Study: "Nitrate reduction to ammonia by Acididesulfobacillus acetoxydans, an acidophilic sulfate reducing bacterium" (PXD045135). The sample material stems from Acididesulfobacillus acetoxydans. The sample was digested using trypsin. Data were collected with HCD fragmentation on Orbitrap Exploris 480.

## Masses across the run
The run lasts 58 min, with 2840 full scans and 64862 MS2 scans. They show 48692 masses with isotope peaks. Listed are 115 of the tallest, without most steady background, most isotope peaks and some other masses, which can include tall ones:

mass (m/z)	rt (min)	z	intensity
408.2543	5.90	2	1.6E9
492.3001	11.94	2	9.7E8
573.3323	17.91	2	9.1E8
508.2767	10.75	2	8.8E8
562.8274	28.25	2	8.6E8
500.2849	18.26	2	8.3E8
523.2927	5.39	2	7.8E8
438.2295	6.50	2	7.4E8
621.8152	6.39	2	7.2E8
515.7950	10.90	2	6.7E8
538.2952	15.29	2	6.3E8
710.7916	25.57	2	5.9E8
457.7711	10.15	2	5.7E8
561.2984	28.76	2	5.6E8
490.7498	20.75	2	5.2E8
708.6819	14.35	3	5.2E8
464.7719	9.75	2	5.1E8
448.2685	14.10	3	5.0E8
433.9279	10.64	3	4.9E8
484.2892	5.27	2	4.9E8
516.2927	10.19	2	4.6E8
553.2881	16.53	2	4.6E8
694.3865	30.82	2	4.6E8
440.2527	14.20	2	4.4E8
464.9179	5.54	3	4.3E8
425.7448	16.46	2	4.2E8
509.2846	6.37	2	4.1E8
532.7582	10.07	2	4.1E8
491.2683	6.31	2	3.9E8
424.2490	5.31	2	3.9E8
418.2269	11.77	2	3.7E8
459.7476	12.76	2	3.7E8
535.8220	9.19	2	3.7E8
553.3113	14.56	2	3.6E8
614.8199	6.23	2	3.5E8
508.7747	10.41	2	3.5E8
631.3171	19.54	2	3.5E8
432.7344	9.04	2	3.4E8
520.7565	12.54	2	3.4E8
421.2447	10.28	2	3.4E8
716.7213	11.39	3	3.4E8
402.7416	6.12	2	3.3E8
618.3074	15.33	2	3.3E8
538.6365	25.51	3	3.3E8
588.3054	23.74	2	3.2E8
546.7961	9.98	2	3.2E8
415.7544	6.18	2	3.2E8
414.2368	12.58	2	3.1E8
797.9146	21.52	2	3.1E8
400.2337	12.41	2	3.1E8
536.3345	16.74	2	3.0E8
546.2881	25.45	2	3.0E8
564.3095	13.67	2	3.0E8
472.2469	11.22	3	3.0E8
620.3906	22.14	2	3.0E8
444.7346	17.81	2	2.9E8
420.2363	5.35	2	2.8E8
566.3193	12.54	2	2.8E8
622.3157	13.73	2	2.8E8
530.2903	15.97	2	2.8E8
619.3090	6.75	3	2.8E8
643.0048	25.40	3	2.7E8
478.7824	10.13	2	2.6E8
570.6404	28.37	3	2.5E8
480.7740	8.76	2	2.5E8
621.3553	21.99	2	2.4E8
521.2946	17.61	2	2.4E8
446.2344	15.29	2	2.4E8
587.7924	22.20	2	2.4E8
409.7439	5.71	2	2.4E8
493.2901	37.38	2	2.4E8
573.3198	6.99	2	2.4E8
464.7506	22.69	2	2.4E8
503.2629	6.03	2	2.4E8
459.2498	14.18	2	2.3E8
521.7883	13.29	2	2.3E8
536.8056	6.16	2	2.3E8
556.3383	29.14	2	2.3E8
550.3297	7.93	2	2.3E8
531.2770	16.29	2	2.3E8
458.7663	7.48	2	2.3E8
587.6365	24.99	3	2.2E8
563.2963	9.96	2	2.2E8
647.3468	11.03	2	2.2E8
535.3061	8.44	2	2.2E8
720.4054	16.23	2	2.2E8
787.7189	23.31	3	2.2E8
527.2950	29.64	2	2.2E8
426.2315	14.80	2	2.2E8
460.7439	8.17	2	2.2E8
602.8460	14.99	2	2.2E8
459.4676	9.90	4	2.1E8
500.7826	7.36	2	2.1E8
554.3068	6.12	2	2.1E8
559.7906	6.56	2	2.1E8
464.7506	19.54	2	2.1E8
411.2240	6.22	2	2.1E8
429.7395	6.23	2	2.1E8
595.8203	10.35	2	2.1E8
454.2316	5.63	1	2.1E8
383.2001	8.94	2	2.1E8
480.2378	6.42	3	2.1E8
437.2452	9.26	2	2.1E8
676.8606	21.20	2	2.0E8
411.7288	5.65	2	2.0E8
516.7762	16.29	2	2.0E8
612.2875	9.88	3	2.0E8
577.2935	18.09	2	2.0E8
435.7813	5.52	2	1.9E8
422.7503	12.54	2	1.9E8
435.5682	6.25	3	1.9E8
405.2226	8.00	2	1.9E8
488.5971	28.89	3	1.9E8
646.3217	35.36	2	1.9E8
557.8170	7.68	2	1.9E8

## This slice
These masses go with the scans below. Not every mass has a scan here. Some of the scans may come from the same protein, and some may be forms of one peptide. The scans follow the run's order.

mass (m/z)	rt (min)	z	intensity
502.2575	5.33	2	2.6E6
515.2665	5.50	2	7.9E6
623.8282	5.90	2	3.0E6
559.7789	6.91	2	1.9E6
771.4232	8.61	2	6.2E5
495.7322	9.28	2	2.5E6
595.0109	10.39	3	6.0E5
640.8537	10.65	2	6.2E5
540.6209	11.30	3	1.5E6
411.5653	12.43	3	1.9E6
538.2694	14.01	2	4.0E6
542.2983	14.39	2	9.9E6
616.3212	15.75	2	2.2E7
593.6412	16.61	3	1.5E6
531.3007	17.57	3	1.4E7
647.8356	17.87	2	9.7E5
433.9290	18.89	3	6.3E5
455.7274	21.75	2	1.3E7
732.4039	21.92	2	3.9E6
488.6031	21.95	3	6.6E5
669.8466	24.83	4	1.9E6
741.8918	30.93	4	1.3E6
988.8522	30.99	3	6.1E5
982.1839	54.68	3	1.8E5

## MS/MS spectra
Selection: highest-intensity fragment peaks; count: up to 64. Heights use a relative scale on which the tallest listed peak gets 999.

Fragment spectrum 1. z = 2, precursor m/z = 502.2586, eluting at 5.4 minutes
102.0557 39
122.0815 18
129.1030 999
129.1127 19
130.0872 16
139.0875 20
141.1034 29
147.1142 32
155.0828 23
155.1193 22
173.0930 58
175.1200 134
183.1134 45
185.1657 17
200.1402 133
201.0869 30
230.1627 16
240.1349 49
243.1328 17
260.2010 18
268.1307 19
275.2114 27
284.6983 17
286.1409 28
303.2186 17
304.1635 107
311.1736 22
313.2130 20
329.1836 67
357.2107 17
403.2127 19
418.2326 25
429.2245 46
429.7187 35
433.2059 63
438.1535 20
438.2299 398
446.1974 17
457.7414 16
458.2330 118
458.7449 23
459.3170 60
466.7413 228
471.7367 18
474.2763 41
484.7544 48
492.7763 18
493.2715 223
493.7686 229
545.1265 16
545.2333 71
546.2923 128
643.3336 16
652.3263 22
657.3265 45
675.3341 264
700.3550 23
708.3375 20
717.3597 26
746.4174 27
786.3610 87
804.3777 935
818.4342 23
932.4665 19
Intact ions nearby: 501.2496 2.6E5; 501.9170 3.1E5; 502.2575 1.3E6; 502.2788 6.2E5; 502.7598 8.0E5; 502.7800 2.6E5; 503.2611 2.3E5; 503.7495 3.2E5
Ranked matches:
1. AKEEIEER - secure
Protein: Flagellar protein YcgR (DEACI_0252, A0A8S0X712)
Fragment ions: 175.1200 is y1, 304.1635 is y2, 433.2059 is y3, 546.2923 is y4, 675.3341 is y5, 804.3777 is y6, 932.4665 is y7, 466.7413 is y7^2, 200.1402 is b2, 329.1836 is b3, 700.3550 is b6, 657.3265 is y5-H2O, 786.3610 is y6-H2O, 183.1134 is b2-NH3, 311.1736 is b3-H2O, 243.1328 is int(EI), 102.0557 is imm. E, 129.1127 is imm. R

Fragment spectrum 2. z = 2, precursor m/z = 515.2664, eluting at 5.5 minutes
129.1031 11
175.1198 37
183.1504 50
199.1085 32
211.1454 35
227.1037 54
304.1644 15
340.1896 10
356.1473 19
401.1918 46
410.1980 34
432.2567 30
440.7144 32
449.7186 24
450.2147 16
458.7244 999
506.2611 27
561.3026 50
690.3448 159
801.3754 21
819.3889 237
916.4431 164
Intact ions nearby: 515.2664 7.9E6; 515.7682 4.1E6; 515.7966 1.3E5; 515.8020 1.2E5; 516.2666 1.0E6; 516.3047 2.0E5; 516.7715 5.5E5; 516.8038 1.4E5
Ranked matches:
1. LPEEEKER - secure
Protein: VWA containing CoxE protein (DEACI_0221, A0A8S0W9V6)
Fragment ions: 175.1198 is y1, 304.1644 is y2, 432.2567 is y3, 561.3026 is y4, 690.3448 is y5, 819.3889 is y6, 410.1980 is y6^2, 916.4431 is y7, 458.7244 is y7^2, 211.1454 is b2, 340.1896 is b3, 801.3754 is y6-H2O, 401.1918 is y6-H2O^2, 449.7186 is y7-H2O^2, 450.2147 is y7-NH3^2, 183.1504 is a2, 506.2611 is precursor-H2O^2, 199.1085 is int(PE-CO), 227.1037 is int(PE), 356.1473 is int(PEE)

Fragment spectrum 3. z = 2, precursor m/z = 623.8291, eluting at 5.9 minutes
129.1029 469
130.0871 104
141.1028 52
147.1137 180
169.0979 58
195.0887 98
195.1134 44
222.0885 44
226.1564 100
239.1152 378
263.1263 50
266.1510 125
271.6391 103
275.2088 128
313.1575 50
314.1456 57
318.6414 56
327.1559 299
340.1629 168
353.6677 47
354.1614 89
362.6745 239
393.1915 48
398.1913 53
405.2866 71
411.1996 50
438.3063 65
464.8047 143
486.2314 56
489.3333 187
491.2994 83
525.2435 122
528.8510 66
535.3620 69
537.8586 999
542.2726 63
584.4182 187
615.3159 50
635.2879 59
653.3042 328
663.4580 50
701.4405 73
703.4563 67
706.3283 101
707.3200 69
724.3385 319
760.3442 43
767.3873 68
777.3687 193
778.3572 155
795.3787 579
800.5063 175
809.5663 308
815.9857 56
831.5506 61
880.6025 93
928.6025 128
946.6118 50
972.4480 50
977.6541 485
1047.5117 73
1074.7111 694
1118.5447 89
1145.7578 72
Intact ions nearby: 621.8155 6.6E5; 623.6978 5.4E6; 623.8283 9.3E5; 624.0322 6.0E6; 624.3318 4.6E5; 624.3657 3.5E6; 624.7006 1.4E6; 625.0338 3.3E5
Ranked matches:
1. KAWQEEAEKK - probable
Protein: VWA containing CoxE protein (DEACI_0221, A0A8S0W9V6)
Fragment ions: 147.1137 is y1, 275.2088 is y2, 1047.5117 is y8, 1118.5447 is y9, 972.4480 is b8, 129.1029 is y1-H2O, 130.0871 is y1-NH3, 313.1575 is b5-H2O^2, 615.3159 is precursor-NH3^2
Likely co-fragmented peptide: THTANQAAPPAPKPIVKK, charge 3, m/z 623.70; its peaks: 239.1152 is b2, 340.1629 is b3, 411.1996 is b4, 525.2435 is b5, 584.4182 is y5, 653.3042 is b6, 724.3385 is b7, 795.3787 is b8, 809.5663 is y7, 880.6025 is y8, 977.6541 is y9, 1074.7111 is y10

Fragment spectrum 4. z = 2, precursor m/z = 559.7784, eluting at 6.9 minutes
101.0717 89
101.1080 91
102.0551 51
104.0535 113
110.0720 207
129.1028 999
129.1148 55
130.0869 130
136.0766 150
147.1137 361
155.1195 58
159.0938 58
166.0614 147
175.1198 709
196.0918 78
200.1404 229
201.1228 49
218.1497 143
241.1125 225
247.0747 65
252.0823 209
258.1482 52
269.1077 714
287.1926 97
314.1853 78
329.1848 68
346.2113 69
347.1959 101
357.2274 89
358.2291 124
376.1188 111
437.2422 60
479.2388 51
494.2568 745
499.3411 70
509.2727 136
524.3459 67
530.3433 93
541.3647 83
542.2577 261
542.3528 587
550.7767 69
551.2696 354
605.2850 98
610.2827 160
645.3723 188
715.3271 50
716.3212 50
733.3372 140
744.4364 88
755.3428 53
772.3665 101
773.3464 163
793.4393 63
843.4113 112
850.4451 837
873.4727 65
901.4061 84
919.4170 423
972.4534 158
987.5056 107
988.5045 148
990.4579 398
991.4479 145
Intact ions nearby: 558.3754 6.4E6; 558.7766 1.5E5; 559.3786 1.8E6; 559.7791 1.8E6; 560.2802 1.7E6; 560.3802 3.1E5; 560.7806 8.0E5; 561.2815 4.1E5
Against scan 3, the neutral mass is about 128.10 Da lighter. Recurring here: that scan's b8 and y1. Moved by the same mass: that scan's y8 to 919.4170 (y7 here), y9 to 990.4579 (y8 here).
Ranked matches:
1. KAWQEEAEK - secure
Protein: VWA containing CoxE protein (DEACI_0221, A0A8S0W9V6)
Fragment ions: 147.1137 is y1, 347.1959 is y3, 605.2850 is y5, 733.3372 is y6, 919.4170 is y7, 990.4579 is y8, 200.1404 is b2, 772.3665 is b6, 843.4113 is b7, 972.4534 is b8, 129.1028 is y1-H2O, 130.0869 is y1-NH3, 258.1482 is y2-H2O, 329.1848 is y3-H2O, 715.3271 is y6-H2O, 716.3212 is y6-NH3, 901.4061 is y7-H2O, 755.3428 is b6-NH3, 101.1080 is a1, 358.2291 is a3, 550.7767 is precursor-H2O^2, 551.2696 is precursor-NH3^2, 101.0717 is imm. Q, 102.0551 is imm. E, 159.0938 is imm. W
Likely co-fragmented peptide: MHGGNIYQAK, charge 2, m/z 559.77; its peaks: 218.1497 is y2, 269.1077 is b2, 346.2113 is y3, 509.2727 is y4, 610.2827 is b6, 773.3464 is b7, 850.4451 is y8, 987.5056 is y9

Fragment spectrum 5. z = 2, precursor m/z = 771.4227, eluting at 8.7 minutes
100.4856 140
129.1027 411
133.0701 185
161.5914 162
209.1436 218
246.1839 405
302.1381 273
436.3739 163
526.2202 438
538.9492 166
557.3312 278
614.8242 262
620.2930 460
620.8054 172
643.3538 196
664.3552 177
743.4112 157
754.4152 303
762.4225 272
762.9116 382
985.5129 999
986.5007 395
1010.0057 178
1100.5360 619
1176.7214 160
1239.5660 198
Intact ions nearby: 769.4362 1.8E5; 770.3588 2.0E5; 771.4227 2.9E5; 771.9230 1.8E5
Ranked matches:
1. LTVKDPNKIDENR - probable
Protein: PTS system N-acetylglucosamine-specific EIICB component (DEACI_2004, A0A8S0WPX7)
Fragment ions: 985.5129 is y8, 1100.5360 is y9, 614.8242 is y10^2, 664.3552 is y11^2, 557.3312 is b5, 762.4225 is precursor-H2O^2, 762.9116 is precursor-NH3^2

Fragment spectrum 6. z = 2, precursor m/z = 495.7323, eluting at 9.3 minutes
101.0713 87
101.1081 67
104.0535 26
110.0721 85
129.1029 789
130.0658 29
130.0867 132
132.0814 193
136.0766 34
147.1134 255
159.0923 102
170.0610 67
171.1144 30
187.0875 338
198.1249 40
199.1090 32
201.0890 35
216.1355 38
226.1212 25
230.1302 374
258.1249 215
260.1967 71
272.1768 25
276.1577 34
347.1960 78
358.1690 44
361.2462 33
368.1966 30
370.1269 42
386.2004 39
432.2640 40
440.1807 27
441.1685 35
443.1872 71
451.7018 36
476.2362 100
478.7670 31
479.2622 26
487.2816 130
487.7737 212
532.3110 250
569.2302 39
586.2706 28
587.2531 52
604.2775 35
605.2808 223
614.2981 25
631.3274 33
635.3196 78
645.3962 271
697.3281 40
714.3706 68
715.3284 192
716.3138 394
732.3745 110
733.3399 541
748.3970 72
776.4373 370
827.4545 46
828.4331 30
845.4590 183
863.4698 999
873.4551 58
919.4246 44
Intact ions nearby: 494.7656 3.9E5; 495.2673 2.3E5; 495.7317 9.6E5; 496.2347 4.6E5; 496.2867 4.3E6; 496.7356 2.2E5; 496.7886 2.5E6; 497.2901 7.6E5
Against scan 4, the neutral mass is about 128.09 Da lighter. The peaks in common include scan 4's y1, y3, y5, y6 and y7.
Ranked matches:
1. AWQEEAEK - secure
Protein: VWA containing CoxE protein (DEACI_0221, A0A8S0W9V6)
Fragment ions: 147.1134 is y1, 276.1577 is y2, 347.1960 is y3, 476.2362 is y4, 605.2808 is y5, 733.3399 is y6, 919.4246 is y7, 258.1249 is b2, 129.1029 is y1-H2O, 130.0867 is y1-NH3, 715.3284 is y6-H2O, 716.3138 is y6-NH3, 358.1690 is y6-H2O^2, 451.7018 is y7-NH3^2, 230.1302 is a2, 101.0713 is imm. Q, 101.1081 is imm. K, 159.0923 is imm. W
Likely co-fragmented peptide: KSMIGNTLK, charge 2, m/z 496.28; its peaks: 216.1355 is b2, 260.1967 is y2, 361.2462 is y3, 532.3110 is y5, 631.3274 is b6, 645.3962 is y6, 732.3745 is b7, 776.4373 is y7, 845.4590 is b8, 863.4698 is y8

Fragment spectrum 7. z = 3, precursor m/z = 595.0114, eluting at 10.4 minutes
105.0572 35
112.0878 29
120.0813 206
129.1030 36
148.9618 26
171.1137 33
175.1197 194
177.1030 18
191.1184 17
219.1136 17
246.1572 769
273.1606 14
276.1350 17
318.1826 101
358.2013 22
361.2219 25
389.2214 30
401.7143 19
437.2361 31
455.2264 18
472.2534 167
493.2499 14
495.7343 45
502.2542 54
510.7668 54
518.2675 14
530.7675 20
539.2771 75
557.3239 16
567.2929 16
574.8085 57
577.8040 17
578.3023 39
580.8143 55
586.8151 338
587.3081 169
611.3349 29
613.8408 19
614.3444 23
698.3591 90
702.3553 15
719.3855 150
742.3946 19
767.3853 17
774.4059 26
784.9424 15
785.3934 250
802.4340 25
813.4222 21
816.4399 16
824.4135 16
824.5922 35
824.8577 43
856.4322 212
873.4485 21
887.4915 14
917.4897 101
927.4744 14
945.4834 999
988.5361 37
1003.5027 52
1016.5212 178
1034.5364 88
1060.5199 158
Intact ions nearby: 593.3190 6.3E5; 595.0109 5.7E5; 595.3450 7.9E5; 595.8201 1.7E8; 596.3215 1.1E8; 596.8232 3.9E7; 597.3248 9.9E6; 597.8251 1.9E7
Ranked matches:
1. LTVKDPNKIDENRLK - probable
Protein: PTS system N-acetylglucosamine-specific EIICB component (DEACI_2004, A0A8S0WPX7)
Fragment ions: 774.4059 is y6, 887.4915 is y7, 613.8408 is y10^2, 784.9424 is y13^2, 557.3239 is b5, 129.1030 is y1-H2O, 112.0878 is imm. R-NH3, 614.3444 is y10^2 13C

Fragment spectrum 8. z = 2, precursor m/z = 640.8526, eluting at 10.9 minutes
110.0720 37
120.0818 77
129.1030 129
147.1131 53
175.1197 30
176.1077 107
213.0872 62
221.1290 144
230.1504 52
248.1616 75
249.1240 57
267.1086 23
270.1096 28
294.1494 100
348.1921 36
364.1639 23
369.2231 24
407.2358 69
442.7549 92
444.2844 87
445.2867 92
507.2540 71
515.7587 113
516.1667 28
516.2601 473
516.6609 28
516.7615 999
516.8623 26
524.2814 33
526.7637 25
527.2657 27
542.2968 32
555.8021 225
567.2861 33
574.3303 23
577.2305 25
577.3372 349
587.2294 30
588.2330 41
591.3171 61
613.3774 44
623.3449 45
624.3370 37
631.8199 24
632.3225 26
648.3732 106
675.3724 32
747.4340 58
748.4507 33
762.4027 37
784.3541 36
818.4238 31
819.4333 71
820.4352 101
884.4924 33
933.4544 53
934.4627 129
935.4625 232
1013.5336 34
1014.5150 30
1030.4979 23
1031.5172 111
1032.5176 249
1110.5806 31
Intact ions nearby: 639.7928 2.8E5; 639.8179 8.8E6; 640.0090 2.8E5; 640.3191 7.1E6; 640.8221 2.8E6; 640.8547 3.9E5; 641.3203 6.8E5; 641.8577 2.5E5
Ranked matches:
1. VAPEHVSSSVLR - secure
Protein: UPF0313 protein CPE1196 (DEACI_0377, A0A8S0WH78)
Fragment ions: 175.1197 is y1, 648.3732 is y6, 747.4340 is y7, 884.4924 is y8, 442.7549 is y8^2, 1013.5336 is y9, 1110.5806 is y10, 555.8021 is y10^2, 591.3171 is y11^2, 516.2601 is b5-H2O, 364.1639 is int(PEH), 110.0720 is imm. H

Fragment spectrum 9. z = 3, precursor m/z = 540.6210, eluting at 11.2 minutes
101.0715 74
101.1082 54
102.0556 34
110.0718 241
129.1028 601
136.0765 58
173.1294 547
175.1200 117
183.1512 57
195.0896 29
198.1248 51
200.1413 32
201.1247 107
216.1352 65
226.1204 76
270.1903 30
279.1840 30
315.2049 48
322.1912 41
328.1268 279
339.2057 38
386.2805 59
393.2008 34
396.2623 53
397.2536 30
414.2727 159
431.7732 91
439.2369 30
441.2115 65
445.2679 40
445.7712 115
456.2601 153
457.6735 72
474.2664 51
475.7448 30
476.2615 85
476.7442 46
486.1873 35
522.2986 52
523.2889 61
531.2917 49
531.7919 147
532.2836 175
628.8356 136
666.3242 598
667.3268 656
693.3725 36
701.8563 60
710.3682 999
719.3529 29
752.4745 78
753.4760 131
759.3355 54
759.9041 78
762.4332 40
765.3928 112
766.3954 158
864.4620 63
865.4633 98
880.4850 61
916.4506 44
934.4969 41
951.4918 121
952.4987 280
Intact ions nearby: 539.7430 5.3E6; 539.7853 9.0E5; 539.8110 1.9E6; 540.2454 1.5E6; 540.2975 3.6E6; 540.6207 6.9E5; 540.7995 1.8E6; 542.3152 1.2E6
Ranked matches:
1. TVYARLPEEEKER - probable
Protein: VWA containing CoxE protein (DEACI_0221, A0A8S0W9V6)
Fragment ions: 175.1200 is y1, 916.4506 is y7, 628.8356 is y10^2, 710.3682 is y11^2, 759.9041 is y12^2, 201.1247 is b2, 701.8563 is y11-NH3^2, 173.1294 is a2, 101.1082 is imm. K, 102.0556 is imm. E, 136.0765 is imm. Y
Likely co-fragmented peptide: KSVVPQLHGD, charge 2, m/z 540.30; its peaks: 216.1352 is b2, 315.2049 is b3, 328.1268 is y3, 414.2727 is b4, 441.2115 is y4, 666.3242 is y6, 752.4745 is b7, 765.3928 is y7, 864.4620 is y8, 951.4918 is y9

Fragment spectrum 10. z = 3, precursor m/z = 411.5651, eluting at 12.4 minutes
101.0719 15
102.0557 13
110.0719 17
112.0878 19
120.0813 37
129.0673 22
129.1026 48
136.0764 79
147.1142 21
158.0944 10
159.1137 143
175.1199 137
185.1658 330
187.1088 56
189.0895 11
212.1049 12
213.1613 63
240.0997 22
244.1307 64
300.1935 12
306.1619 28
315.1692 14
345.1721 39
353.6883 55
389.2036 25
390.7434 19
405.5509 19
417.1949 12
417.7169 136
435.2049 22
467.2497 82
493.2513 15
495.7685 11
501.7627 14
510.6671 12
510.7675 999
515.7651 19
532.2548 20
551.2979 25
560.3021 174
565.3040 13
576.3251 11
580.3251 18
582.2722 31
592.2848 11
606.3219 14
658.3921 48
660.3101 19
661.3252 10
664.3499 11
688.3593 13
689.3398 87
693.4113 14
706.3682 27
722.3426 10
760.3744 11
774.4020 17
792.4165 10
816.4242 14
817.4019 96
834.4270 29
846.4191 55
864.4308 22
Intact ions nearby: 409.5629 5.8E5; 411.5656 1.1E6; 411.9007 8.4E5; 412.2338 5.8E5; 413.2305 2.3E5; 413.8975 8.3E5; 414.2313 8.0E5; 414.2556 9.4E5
Ranked matches:
1. LVSVGAPYRDR - secure
Protein: Flagellar protein YcgR (DEACI_0252, A0A8S0X712)
Fragment ions: 175.1199 is y1, 706.3682 is y5, 353.6883 is y5^2, 389.2036 is y6^2, 834.4270 is y7, 417.7169 is y7^2, 467.2497 is y8^2, 510.7675 is y9^2, 560.3021 is y10^2, 213.1613 is b2, 300.1935 is b3, 158.0944 is y1-NH3, 592.2848 is y4-NH3, 688.3593 is y5-H2O, 689.3398 is y5-NH3, 345.1721 is y5-NH3^2, 760.3744 is y6-NH3, 817.4019 is y7-NH3, 501.7627 is y9-H2O^2, 551.2979 is y10-H2O^2, 185.1658 is a2, 101.0719 is int(GA-CO), 129.0673 is int(GA), 159.1137 is int(VS-CO), 187.1088 is int(VS), 244.1307 is int(SVG), 315.1692 is int(SVGA), 532.2548 is int(PYRD), 112.0878 is imm. R-NH3, 136.0764 is imm. Y

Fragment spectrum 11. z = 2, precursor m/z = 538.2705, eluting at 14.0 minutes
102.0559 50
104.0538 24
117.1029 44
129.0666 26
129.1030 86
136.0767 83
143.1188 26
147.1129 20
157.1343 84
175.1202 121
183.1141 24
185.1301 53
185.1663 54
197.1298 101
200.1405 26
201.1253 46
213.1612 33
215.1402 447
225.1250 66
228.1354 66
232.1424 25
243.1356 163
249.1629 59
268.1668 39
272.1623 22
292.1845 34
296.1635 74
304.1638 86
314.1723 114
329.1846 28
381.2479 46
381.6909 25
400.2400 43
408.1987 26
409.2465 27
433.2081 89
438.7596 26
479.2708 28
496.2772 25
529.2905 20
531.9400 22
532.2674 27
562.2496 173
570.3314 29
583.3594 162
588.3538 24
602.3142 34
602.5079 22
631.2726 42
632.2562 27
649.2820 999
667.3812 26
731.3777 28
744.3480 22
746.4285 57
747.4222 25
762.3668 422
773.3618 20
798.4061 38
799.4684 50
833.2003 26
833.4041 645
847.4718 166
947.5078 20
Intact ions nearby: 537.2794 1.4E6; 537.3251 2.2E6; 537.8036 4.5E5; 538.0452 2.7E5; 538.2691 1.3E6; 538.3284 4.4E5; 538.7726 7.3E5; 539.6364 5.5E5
Ranked matches:
1. ELALSEEER - secure
Protein: VWA containing CoxE protein (DEACI_0221, A0A8S0W9V6)
Fragment ions: 175.1202 is y1, 304.1638 is y2, 433.2081 is y3, 562.2496 is y4, 649.2820 is y5, 762.3668 is y6, 381.6909 is y6^2, 833.4041 is y7, 243.1356 is b2, 314.1723 is b3, 631.2726 is y5-H2O, 632.2562 is y5-NH3, 408.1987 is y7-H2O^2, 225.1250 is b2-H2O, 296.1635 is b3-H2O, 409.2465 is b4-H2O, 496.2772 is b5-H2O, 102.0559 is a1, 215.1402 is a2, 157.1343 is int(LA-CO), 183.1141 is int(LS-H2O), 185.1301 is int(LA), 201.1253 is int(LS), 272.1623 is int(ALS)

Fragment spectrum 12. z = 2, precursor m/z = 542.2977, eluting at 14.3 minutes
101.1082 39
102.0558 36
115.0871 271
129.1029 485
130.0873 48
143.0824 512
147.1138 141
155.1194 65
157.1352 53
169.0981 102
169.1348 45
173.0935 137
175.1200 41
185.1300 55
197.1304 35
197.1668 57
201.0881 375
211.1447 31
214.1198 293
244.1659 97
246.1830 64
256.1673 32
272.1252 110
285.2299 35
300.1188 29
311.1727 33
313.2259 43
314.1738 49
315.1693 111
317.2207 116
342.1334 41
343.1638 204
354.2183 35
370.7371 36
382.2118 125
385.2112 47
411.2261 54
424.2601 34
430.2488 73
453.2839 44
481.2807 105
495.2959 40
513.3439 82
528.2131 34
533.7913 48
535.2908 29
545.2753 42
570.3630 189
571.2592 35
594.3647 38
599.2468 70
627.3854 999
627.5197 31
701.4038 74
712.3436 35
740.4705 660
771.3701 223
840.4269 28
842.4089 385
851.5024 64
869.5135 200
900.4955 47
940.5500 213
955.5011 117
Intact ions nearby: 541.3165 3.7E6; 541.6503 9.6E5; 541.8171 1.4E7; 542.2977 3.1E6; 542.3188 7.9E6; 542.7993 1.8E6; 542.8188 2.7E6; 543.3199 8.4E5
Ranked matches:
1. KIAPEDWPK - secure
Protein: VWA containing CoxE protein (DEACI_0221, A0A8S0W9V6)
Fragment ions: 147.1138 is y1, 244.1659 is y2, 430.2488 is y3, 545.2753 is y4, 771.3701 is y6, 842.4089 is y7, 955.5011 is y8, 313.2259 is b3, 840.4269 is b7, 129.1029 is y1-H2O, 130.0873 is y1-NH3, 197.1304 is b4-NH3^2, 101.1082 is a1, 285.2299 is a3, 533.7913 is precursor-NH3^2, 102.0558 is imm. E
Likely co-fragmented peptide: AAAELGGPVAVK, charge 2, m/z 541.82; its peaks: 143.0824 is b2, 214.1198 is b3, 246.1830 is y2, 317.2207 is y3, 343.1638 is b4, 513.3439 is y5, 570.3630 is y6, 627.3854 is y7, 740.4705 is y8, 869.5135 is y9, 940.5500 is y10

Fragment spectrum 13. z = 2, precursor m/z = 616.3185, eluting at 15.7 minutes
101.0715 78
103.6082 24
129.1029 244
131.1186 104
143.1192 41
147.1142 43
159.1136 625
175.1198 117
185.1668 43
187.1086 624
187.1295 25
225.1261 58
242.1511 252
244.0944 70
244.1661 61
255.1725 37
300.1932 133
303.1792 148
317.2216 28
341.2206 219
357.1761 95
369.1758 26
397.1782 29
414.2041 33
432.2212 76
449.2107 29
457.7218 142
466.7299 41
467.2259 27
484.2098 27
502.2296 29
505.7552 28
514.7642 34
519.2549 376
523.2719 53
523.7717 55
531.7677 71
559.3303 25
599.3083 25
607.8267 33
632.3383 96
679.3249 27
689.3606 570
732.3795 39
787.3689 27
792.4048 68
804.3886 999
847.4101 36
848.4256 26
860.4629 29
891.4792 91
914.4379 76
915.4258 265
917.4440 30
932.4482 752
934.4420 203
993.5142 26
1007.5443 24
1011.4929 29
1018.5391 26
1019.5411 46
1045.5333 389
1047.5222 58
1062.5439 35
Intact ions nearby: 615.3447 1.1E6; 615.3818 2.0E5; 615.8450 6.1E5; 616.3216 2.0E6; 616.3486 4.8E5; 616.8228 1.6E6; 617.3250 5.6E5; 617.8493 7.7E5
Ranked matches:
1. SVIQDGLSEQR - secure
Protein: Flagellar protein YcgR (DEACI_0252, A0A8S0X712)
Fragment ions: 175.1198 is y1, 303.1792 is y2, 432.2212 is y3, 519.2549 is y4, 632.3383 is y5, 689.3606 is y6, 804.3886 is y7, 932.4482 is y8, 466.7299 is y8^2, 1045.5333 is y9, 523.2719 is y9^2, 187.1086 is b2, 300.1932 is b3, 502.2296 is y4-NH3, 787.3689 is y7-NH3, 914.4379 is y8-H2O, 915.4258 is y8-NH3, 457.7218 is y8-H2O^2, 159.1136 is a2, 242.1511 is int(IQ), 244.0944 is int(QD), 341.2206 is int(VIQ), 357.1761 is int(IQD), 101.0715 is imm. Q, 523.7717 is y9^2 13C

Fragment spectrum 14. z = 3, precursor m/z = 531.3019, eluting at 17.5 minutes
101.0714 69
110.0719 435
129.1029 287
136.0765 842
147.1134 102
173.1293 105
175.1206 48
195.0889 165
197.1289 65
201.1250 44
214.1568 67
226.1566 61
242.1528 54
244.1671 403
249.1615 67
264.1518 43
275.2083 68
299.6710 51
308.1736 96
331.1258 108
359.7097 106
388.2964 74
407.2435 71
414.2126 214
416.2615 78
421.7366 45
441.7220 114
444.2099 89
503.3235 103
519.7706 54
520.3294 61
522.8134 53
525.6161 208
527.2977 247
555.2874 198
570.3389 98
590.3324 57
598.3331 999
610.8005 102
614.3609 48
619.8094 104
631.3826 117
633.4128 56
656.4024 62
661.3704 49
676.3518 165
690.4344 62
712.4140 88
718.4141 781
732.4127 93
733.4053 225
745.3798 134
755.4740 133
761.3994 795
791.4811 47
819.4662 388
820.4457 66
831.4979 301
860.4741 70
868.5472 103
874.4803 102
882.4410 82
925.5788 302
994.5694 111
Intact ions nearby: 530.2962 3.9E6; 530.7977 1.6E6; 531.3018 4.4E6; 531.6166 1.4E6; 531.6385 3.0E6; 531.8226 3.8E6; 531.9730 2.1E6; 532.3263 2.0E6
Ranked matches:
1. RQELAYLSQDLKK - secure
Protein: VWA containing CoxE protein (DEACI_0221, A0A8S0W9V6)
Fragment ions: 147.1134 is y1, 275.2083 is y2, 388.2964 is y3, 503.3235 is y4, 631.3826 is y5, 718.4141 is y6, 359.7097 is y6^2, 831.4979 is y7, 994.5694 is y8, 414.2126 is b3, 527.2977 is b4, 264.1518 is b4^2, 598.3331 is b5, 299.6710 is b5^2, 761.3994 is b6, 874.4803 is b7, 129.1029 is y1-H2O, 614.3609 is y5-NH3, 407.2435 is y7-H2O^2, 570.3389 is a5, 733.4053 is a6, 173.1293 is int(LS-CO), 201.1250 is int(LS), 331.1258 is int(SQD), 444.2099 is int(LSQD), 101.0714 is imm. Q, 136.0765 is imm. Y
Likely co-fragmented peptide: HGIVLLGEPK, charge 2, m/z 531.82; its peaks: 195.0889 is b2, 244.1671 is y2, 308.1736 is b3, 520.3294 is b5, 633.4128 is b6, 656.4024 is y6, 690.4344 is b7, 755.4740 is y7, 925.5788 is y9

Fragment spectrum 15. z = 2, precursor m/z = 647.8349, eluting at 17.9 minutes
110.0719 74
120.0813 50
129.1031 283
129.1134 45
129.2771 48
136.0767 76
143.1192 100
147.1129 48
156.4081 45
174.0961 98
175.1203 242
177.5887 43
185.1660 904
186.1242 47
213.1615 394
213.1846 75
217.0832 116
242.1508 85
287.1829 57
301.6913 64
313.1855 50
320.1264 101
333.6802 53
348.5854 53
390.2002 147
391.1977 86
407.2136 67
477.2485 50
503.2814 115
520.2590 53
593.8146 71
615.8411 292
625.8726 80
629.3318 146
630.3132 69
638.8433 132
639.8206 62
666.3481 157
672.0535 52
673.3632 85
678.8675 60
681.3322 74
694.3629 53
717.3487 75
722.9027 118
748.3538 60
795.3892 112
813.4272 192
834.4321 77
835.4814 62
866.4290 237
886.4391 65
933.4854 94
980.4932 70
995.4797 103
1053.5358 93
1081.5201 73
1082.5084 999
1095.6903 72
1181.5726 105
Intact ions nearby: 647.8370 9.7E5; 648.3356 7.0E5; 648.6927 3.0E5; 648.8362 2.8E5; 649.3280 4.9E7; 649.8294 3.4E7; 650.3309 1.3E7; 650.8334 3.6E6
Ranked matches:
1. IVSEAEYLNEK - secure
Protein: Transaldolase (DEACI_0758, A0A8S0W1Y0)
Fragment ions: 147.1129 is y1, 390.2002 is y3, 503.2814 is y4, 666.3481 is y5, 333.6802 is y5^2, 795.3892 is y6, 866.4290 is y7, 995.4797 is y8, 1082.5084 is y9, 1181.5726 is y10, 213.1615 is b2, 129.1031 is y1-H2O, 185.1660 is a2, 217.0832 is int(SE), 391.1977 is int(YLN), 136.0767 is imm. Y

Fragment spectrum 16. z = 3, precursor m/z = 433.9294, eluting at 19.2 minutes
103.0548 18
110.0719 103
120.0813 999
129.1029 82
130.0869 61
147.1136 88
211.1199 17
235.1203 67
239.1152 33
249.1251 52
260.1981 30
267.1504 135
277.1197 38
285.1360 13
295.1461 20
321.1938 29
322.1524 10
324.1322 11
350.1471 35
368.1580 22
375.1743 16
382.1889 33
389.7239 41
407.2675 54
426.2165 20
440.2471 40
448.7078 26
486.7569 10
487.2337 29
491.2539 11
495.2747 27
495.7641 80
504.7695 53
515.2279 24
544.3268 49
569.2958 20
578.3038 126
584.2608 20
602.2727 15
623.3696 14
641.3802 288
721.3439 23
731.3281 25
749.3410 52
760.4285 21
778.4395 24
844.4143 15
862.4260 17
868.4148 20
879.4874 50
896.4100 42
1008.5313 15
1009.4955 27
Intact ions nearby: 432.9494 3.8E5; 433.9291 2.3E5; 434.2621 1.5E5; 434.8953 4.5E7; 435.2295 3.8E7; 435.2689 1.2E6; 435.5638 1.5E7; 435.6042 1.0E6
Ranked matches: no reliable match
Part of the spectrum fits: FFETHPHFLK, charge 3, m/z 434.89; its peaks: 147.1136 is y1, 260.1981 is y2, 295.1461 is b2, 407.2675 is y3, 544.3268 is y4, 641.3802 is y5, 778.4395 is y6, 879.4874 is y7, 896.4100 is b7, 1008.5313 is y8

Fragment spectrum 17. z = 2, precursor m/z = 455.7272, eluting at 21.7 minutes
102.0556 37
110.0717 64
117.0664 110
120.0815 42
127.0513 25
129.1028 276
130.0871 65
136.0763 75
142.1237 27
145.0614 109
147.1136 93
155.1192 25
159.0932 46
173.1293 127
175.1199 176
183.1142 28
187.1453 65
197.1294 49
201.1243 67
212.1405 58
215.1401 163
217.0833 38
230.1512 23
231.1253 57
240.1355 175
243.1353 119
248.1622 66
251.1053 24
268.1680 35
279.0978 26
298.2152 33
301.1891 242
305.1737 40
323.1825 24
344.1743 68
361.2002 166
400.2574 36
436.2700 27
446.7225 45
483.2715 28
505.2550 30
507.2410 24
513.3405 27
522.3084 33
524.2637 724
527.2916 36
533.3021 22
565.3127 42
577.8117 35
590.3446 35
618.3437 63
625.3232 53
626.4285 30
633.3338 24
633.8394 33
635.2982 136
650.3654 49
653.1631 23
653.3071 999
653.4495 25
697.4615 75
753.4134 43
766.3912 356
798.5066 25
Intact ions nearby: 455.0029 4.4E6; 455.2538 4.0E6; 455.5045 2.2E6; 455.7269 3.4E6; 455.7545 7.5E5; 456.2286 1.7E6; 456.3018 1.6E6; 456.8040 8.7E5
Ranked matches:
1. GSLEYWR - secure
Protein: VWA containing CoxE protein (DEACI_0221, A0A8S0W9V6)
Fragment ions: 175.1199 is y1, 361.2002 is y2, 524.2637 is y3, 653.3071 is y4, 766.3912 is y5, 145.0614 is b2, 344.1743 is y2-NH3, 507.2410 is y3-NH3, 635.2982 is y4-H2O, 127.0513 is b2-H2O, 240.1355 is b3-H2O, 117.0664 is a2, 230.1512 is a3, 446.7225 is precursor-H2O^2, 173.1293 is int(SL-CO), 183.1142 is int(SL-H2O), 201.1243 is int(SL), 243.1353 is int(LE), 102.0556 is imm. E, 136.0763 is imm. Y, 159.0932 is imm. W
Likely co-fragmented peptide: LTALLVPGK, charge 2, m/z 456.30; its peaks: 147.1136 is y1, 215.1401 is b2, 301.1891 is y3, 400.2574 is y4, 513.3405 is y5, 626.4285 is y6, 697.4615 is y7, 798.5066 is y8

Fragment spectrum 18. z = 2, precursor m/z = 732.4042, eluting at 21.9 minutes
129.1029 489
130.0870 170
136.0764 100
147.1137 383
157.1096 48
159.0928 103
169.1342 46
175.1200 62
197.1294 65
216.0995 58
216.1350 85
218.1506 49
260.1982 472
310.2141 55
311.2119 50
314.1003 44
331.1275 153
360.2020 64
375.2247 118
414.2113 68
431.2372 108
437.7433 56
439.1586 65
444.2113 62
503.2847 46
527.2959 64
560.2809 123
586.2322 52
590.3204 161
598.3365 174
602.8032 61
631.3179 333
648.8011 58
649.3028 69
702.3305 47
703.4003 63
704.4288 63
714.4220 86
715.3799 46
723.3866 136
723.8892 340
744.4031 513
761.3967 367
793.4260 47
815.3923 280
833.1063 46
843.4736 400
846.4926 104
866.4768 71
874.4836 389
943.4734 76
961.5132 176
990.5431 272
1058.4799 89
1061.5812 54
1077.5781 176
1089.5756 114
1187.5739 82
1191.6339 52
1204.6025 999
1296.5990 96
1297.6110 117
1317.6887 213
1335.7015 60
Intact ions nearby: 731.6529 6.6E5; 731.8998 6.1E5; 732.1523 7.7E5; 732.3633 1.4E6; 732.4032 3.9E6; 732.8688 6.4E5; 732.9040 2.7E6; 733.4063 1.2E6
Against scan 14, this peptide measures about 128.09 Da lighter. Shared peaks include scan 14's b3, b4, b5, b6, b7 and y1. Moved by the same mass: that scan's y3 to 260.1982 (y2 here), y4 to 375.2247 (y3 here), y5 to 503.2847 (y4 here), y6 to 590.3204 (y5 here), y7 to 703.4003 (y6 here).
Ranked matches:
1. RQELAYLSQDLK - secure
Protein: VWA containing CoxE protein (DEACI_0221, A0A8S0W9V6)
Fragment ions: 147.1137 is y1, 260.1982 is y2, 375.2247 is y3, 503.2847 is y4, 590.3204 is y5, 703.4003 is y6, 414.2113 is b3, 527.2959 is b4, 598.3365 is b5, 761.3967 is b6, 874.4836 is b7, 437.7433 is b7^2, 961.5132 is b8, 1089.5756 is b9, 1204.6025 is b10, 602.8032 is b10^2, 1317.6887 is b11, 129.1029 is y1-H2O, 130.0870 is y1-NH3, 1187.5739 is b10-NH3, 846.4926 is a7, 1061.5812 is a9, 723.3866 is precursor-H2O^2, 723.8892 is precursor-NH3^2, 331.1275 is int(SQD), 444.2113 is int(LSQD), 136.0764 is imm. Y
Likely co-fragmented peptide: AGSGNSFVLAEAGAGR, charge 2, m/z 732.37; its peaks: 175.1200 is y1, 216.0995 is b3, 360.2020 is y4, 431.2372 is y5, 560.2809 is y6, 631.3179 is y7, 744.4031 is y8, 843.4736 is y9, 990.5431 is y10, 1077.5781 is y11

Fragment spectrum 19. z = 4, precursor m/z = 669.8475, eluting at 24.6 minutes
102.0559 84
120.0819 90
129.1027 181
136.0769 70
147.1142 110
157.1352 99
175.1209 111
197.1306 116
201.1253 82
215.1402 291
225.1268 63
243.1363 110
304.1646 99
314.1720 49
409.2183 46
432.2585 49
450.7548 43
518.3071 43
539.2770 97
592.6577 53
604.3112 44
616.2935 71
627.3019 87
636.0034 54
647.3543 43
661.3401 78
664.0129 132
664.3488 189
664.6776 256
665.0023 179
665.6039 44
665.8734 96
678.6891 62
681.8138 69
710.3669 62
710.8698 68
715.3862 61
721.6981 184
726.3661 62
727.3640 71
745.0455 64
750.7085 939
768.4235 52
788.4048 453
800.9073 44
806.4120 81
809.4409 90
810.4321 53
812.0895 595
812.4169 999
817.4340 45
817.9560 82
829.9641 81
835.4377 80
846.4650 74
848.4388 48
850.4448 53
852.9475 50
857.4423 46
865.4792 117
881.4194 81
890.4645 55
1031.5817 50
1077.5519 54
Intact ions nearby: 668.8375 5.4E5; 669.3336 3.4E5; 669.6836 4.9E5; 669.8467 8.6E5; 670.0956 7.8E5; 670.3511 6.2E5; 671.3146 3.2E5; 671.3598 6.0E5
Against scan 11, this peptide measures about 1600.83 Da heavier. The peaks in common include scan 11's b2, b3, y1 and y2.
Ranked matches:
1. ELALSEEERTVYARLPEEEKER - secure
Protein: VWA containing CoxE protein (DEACI_0221, A0A8S0W9V6)
Fragment ions: 175.1209 is y1, 304.1646 is y2, 432.2585 is y3, 710.3669 is y11^2, 810.4321 is y13^2, 592.6577 is y14^3, 678.6891 is y16^3, 721.6981 is y17^3, 750.7085 is y18^3, 788.4048 is y19^3, 812.0895 is y20^3, 243.1363 is b2, 314.1720 is b3, 710.8698 is b12^2, 225.1268 is b2-H2O, 102.0559 is a1, 215.1402 is a2, 665.6039 is precursor-NH3^4, 201.1253 is int(LS), 136.0769 is imm. Y, 812.4169 is y20^3 13C

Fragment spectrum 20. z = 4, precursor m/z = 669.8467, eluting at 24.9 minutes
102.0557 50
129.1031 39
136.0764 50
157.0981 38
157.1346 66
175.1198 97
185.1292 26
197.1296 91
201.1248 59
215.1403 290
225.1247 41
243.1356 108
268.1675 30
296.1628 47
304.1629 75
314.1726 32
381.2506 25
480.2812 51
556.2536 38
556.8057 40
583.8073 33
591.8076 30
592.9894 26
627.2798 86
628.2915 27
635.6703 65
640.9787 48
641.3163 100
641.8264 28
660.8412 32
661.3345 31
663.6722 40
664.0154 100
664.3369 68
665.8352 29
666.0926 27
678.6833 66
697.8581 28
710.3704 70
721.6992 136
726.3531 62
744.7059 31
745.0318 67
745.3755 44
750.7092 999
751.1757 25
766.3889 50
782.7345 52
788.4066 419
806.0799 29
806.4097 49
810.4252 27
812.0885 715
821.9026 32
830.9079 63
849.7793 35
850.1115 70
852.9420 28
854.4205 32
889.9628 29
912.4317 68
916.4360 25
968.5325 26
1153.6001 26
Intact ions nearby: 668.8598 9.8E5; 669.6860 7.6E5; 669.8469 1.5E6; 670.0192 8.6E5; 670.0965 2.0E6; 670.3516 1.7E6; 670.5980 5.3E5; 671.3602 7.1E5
Same precursor as scan 19 and at about the same time. The peaks in common include scan 19's y2, y11^2, y13^2, y16^3, y17^3, y18^3, y19^3 and y20^3.
Ranked matches:
1. ELALSEEERTVYARLPEEEKER - secure
Protein: VWA containing CoxE protein (DEACI_0221, A0A8S0W9V6)
Fragment ions: 175.1198 is y1, 304.1629 is y2, 916.4360 is y7, 710.3704 is y11^2, 810.4252 is y13^2, 635.6703 is y15^3, 678.6833 is y16^3, 721.6992 is y17^3, 750.7092 is y18^3, 788.4066 is y19^3, 812.0885 is y20^3, 849.7793 is y21^3, 243.1356 is b2, 314.1726 is b3, 225.1247 is b2-H2O, 296.1628 is b3-H2O, 102.0557 is a1, 215.1403 is a2, 157.1346 is int(LA-CO), 185.1292 is int(LA), 201.1248 is int(LS), 136.0764 is imm. Y, 850.1115 is y21^3 13C

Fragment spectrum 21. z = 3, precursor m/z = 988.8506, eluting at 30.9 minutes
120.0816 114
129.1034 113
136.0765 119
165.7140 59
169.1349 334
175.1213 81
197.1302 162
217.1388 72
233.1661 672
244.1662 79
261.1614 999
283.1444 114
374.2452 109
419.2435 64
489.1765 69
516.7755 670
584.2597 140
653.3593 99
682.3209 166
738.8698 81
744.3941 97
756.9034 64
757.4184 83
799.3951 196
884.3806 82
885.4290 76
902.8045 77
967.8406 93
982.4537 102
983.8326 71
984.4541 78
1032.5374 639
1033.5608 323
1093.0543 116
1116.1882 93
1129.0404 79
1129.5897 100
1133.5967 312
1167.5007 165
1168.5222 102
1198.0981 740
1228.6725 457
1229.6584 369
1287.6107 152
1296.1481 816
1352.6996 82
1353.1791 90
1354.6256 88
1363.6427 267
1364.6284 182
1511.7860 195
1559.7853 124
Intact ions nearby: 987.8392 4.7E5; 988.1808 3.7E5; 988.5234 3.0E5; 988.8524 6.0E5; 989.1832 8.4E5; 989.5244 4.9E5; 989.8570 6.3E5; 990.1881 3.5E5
Ranked matches:
1. FIIPVPNGFTETHPADPVPPGQPHPFR - probable
Protein: Chromosomal replication initiator protein DnaA (dnaA, A0A8S0WE37)
Fragment ions: 175.1213 is y1, 419.2435 is y3, 653.3593 is y5, 1032.5374 is y9, 516.7755 is y9^2, 1228.6725 is y11, 1511.7860 is y14, 1198.0981 is y22^2, 1296.1481 is y24^2, 1352.6996 is y25^2, 261.1614 is b2, 374.2452 is b3, 1287.6107 is y24-NH3^2, 233.1661 is a2, 169.1349 is int(PV-CO), 197.1302 is int(PV), 283.1444 is int(PGQ), 120.0816 is imm. F

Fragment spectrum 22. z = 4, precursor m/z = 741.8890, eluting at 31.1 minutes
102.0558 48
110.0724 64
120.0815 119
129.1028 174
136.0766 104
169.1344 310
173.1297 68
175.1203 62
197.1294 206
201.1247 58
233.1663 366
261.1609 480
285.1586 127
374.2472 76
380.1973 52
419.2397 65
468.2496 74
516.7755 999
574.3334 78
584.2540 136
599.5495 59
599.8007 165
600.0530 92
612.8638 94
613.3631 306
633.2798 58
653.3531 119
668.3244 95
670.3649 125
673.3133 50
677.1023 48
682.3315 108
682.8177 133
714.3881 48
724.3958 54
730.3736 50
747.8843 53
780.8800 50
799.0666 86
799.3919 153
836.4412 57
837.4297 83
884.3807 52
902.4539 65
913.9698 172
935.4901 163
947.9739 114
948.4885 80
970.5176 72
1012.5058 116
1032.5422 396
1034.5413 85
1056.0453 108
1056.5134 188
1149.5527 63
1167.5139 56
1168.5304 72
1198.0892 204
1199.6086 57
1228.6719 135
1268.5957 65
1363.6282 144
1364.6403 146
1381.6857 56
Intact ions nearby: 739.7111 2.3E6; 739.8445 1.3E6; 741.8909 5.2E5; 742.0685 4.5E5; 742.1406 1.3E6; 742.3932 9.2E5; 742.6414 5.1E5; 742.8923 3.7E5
Same neutral mass as scan 21, in a different charge state and at about the same time. Shared peaks include that scan's b3, y1, y3, y5, y9, y9^2, y11 and y22^2.
Ranked matches:
1. FIIPVPNGFTETHPADPVPPGQPHPFR - probable
Protein: Chromosomal replication initiator protein DnaA (dnaA, A0A8S0WE37)
Fragment ions: 175.1203 is y1, 419.2397 is y3, 653.3531 is y5, 935.4901 is y8, 468.2496 is y8^2, 1032.5422 is y9, 516.7755 is y9^2, 1228.6719 is y11, 1149.5527 is y21^2, 1198.0892 is y22^2, 799.0666 is y22^3, 261.1609 is b2, 374.2472 is b3, 747.8843 is y14-NH3^2, 233.1663 is a2, 169.1344 is int(PV-CO), 197.1294 is int(PV), 380.1973 is int(PPGQ), 102.0558 is imm. E, 110.0724 is imm. H, 120.0815 is imm. F

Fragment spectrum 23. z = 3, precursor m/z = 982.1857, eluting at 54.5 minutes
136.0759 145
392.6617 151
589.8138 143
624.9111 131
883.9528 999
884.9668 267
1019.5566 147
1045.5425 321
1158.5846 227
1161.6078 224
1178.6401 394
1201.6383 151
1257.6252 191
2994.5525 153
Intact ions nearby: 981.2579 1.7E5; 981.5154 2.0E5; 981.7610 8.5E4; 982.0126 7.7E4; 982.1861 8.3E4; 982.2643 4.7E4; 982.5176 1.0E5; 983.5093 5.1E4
Ranked matches:
1. HRLGEDFPLLPPGEANGVLSEVEEAIR - uncertain
Protein: VWA containing CoxE protein (DEACI_0221, A0A8S0W9V6), if the peptide is right
Fragment ions: 1045.5425 is y9, 1201.6383 is y11, 883.9528 is y17^2, 1178.6401 is b10, 589.8138 is b10^2, 1161.6078 is b10-NH3

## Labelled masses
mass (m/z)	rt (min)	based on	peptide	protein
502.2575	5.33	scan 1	AKEEIEER	Flagellar protein YcgR (A0A8S0X712)
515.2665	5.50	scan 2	LPEEEKER	VWA containing CoxE protein (A0A8S0W9V6)
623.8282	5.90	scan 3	KAWQEEAEKK	VWA containing CoxE protein (A0A8S0W9V6)
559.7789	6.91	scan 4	KAWQEEAEK	VWA containing CoxE protein (A0A8S0W9V6)
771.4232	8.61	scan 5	LTVKDPNKIDENR	PTS system N-acetylglucosamine-specific EIICB component (A0A8S0WPX7)
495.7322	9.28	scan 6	AWQEEAEK	VWA containing CoxE protein (A0A8S0W9V6)
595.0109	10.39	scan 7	LTVKDPNKIDENRLK	PTS system N-acetylglucosamine-specific EIICB component (A0A8S0WPX7)
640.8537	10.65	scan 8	VAPEHVSSSVLR	UPF0313 protein CPE1196 (A0A8S0WH78)
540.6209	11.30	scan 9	TVYARLPEEEKER	VWA containing CoxE protein (A0A8S0W9V6)
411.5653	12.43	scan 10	LVSVGAPYRDR	Flagellar protein YcgR (A0A8S0X712)
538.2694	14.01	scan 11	ELALSEEER	VWA containing CoxE protein (A0A8S0W9V6)
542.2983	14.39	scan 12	KIAPEDWPK	VWA containing CoxE protein (A0A8S0W9V6)
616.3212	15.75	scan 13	SVIQDGLSEQR	Flagellar protein YcgR (A0A8S0X712)
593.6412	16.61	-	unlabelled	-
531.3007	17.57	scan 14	RQELAYLSQDLKK	VWA containing CoxE protein (A0A8S0W9V6)
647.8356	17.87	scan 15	IVSEAEYLNEK	Transaldolase (A0A8S0W1Y0)
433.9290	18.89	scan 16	unlabelled	-
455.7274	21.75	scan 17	GSLEYWR	VWA containing CoxE protein (A0A8S0W9V6)
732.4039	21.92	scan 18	RQELAYLSQDLK	VWA containing CoxE protein (A0A8S0W9V6)
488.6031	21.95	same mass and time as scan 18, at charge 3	RQELAYLSQDLK	VWA containing CoxE protein (A0A8S0W9V6)
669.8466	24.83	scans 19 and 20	ELALSEEERTVYARLPEEEKER	VWA containing CoxE protein (A0A8S0W9V6)
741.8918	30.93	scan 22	FIIPVPNGFTETHPADPVPPGQPHPFR	dnaA
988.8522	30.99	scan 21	FIIPVPNGFTETHPADPVPPGQPHPFR	dnaA
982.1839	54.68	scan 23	HRLGEDFPLLPPGEANGVLSEVEEAIR (uncertain)	VWA containing CoxE protein (A0A8S0W9V6), if the peptide is right

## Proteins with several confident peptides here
- Scans 1, 10 and 13: 3 peptides of Flagellar protein YcgR (DEACI_0252, A0A8S0X712). These scans cover residues 37-47, 115-125 and 141-148 of its 214 residues.
- Scans 2, 3, 4, 6, 9, 11, 12, 14, 17, 18, 19 and 20: 11 peptides of VWA containing CoxE protein (DEACI_0221, A0A8S0W9V6). These scans cover residues 81-90, 111-132, 164-170 and 198-218 of its 445 residues. Scan 23 may belong here too.
- Scans 5 and 7: 2 peptides of PTS system N-acetylglucosamine-specific EIICB component (DEACI_2004, A0A8S0WPX7). These scans cover residues 414-428 of its 464 residues.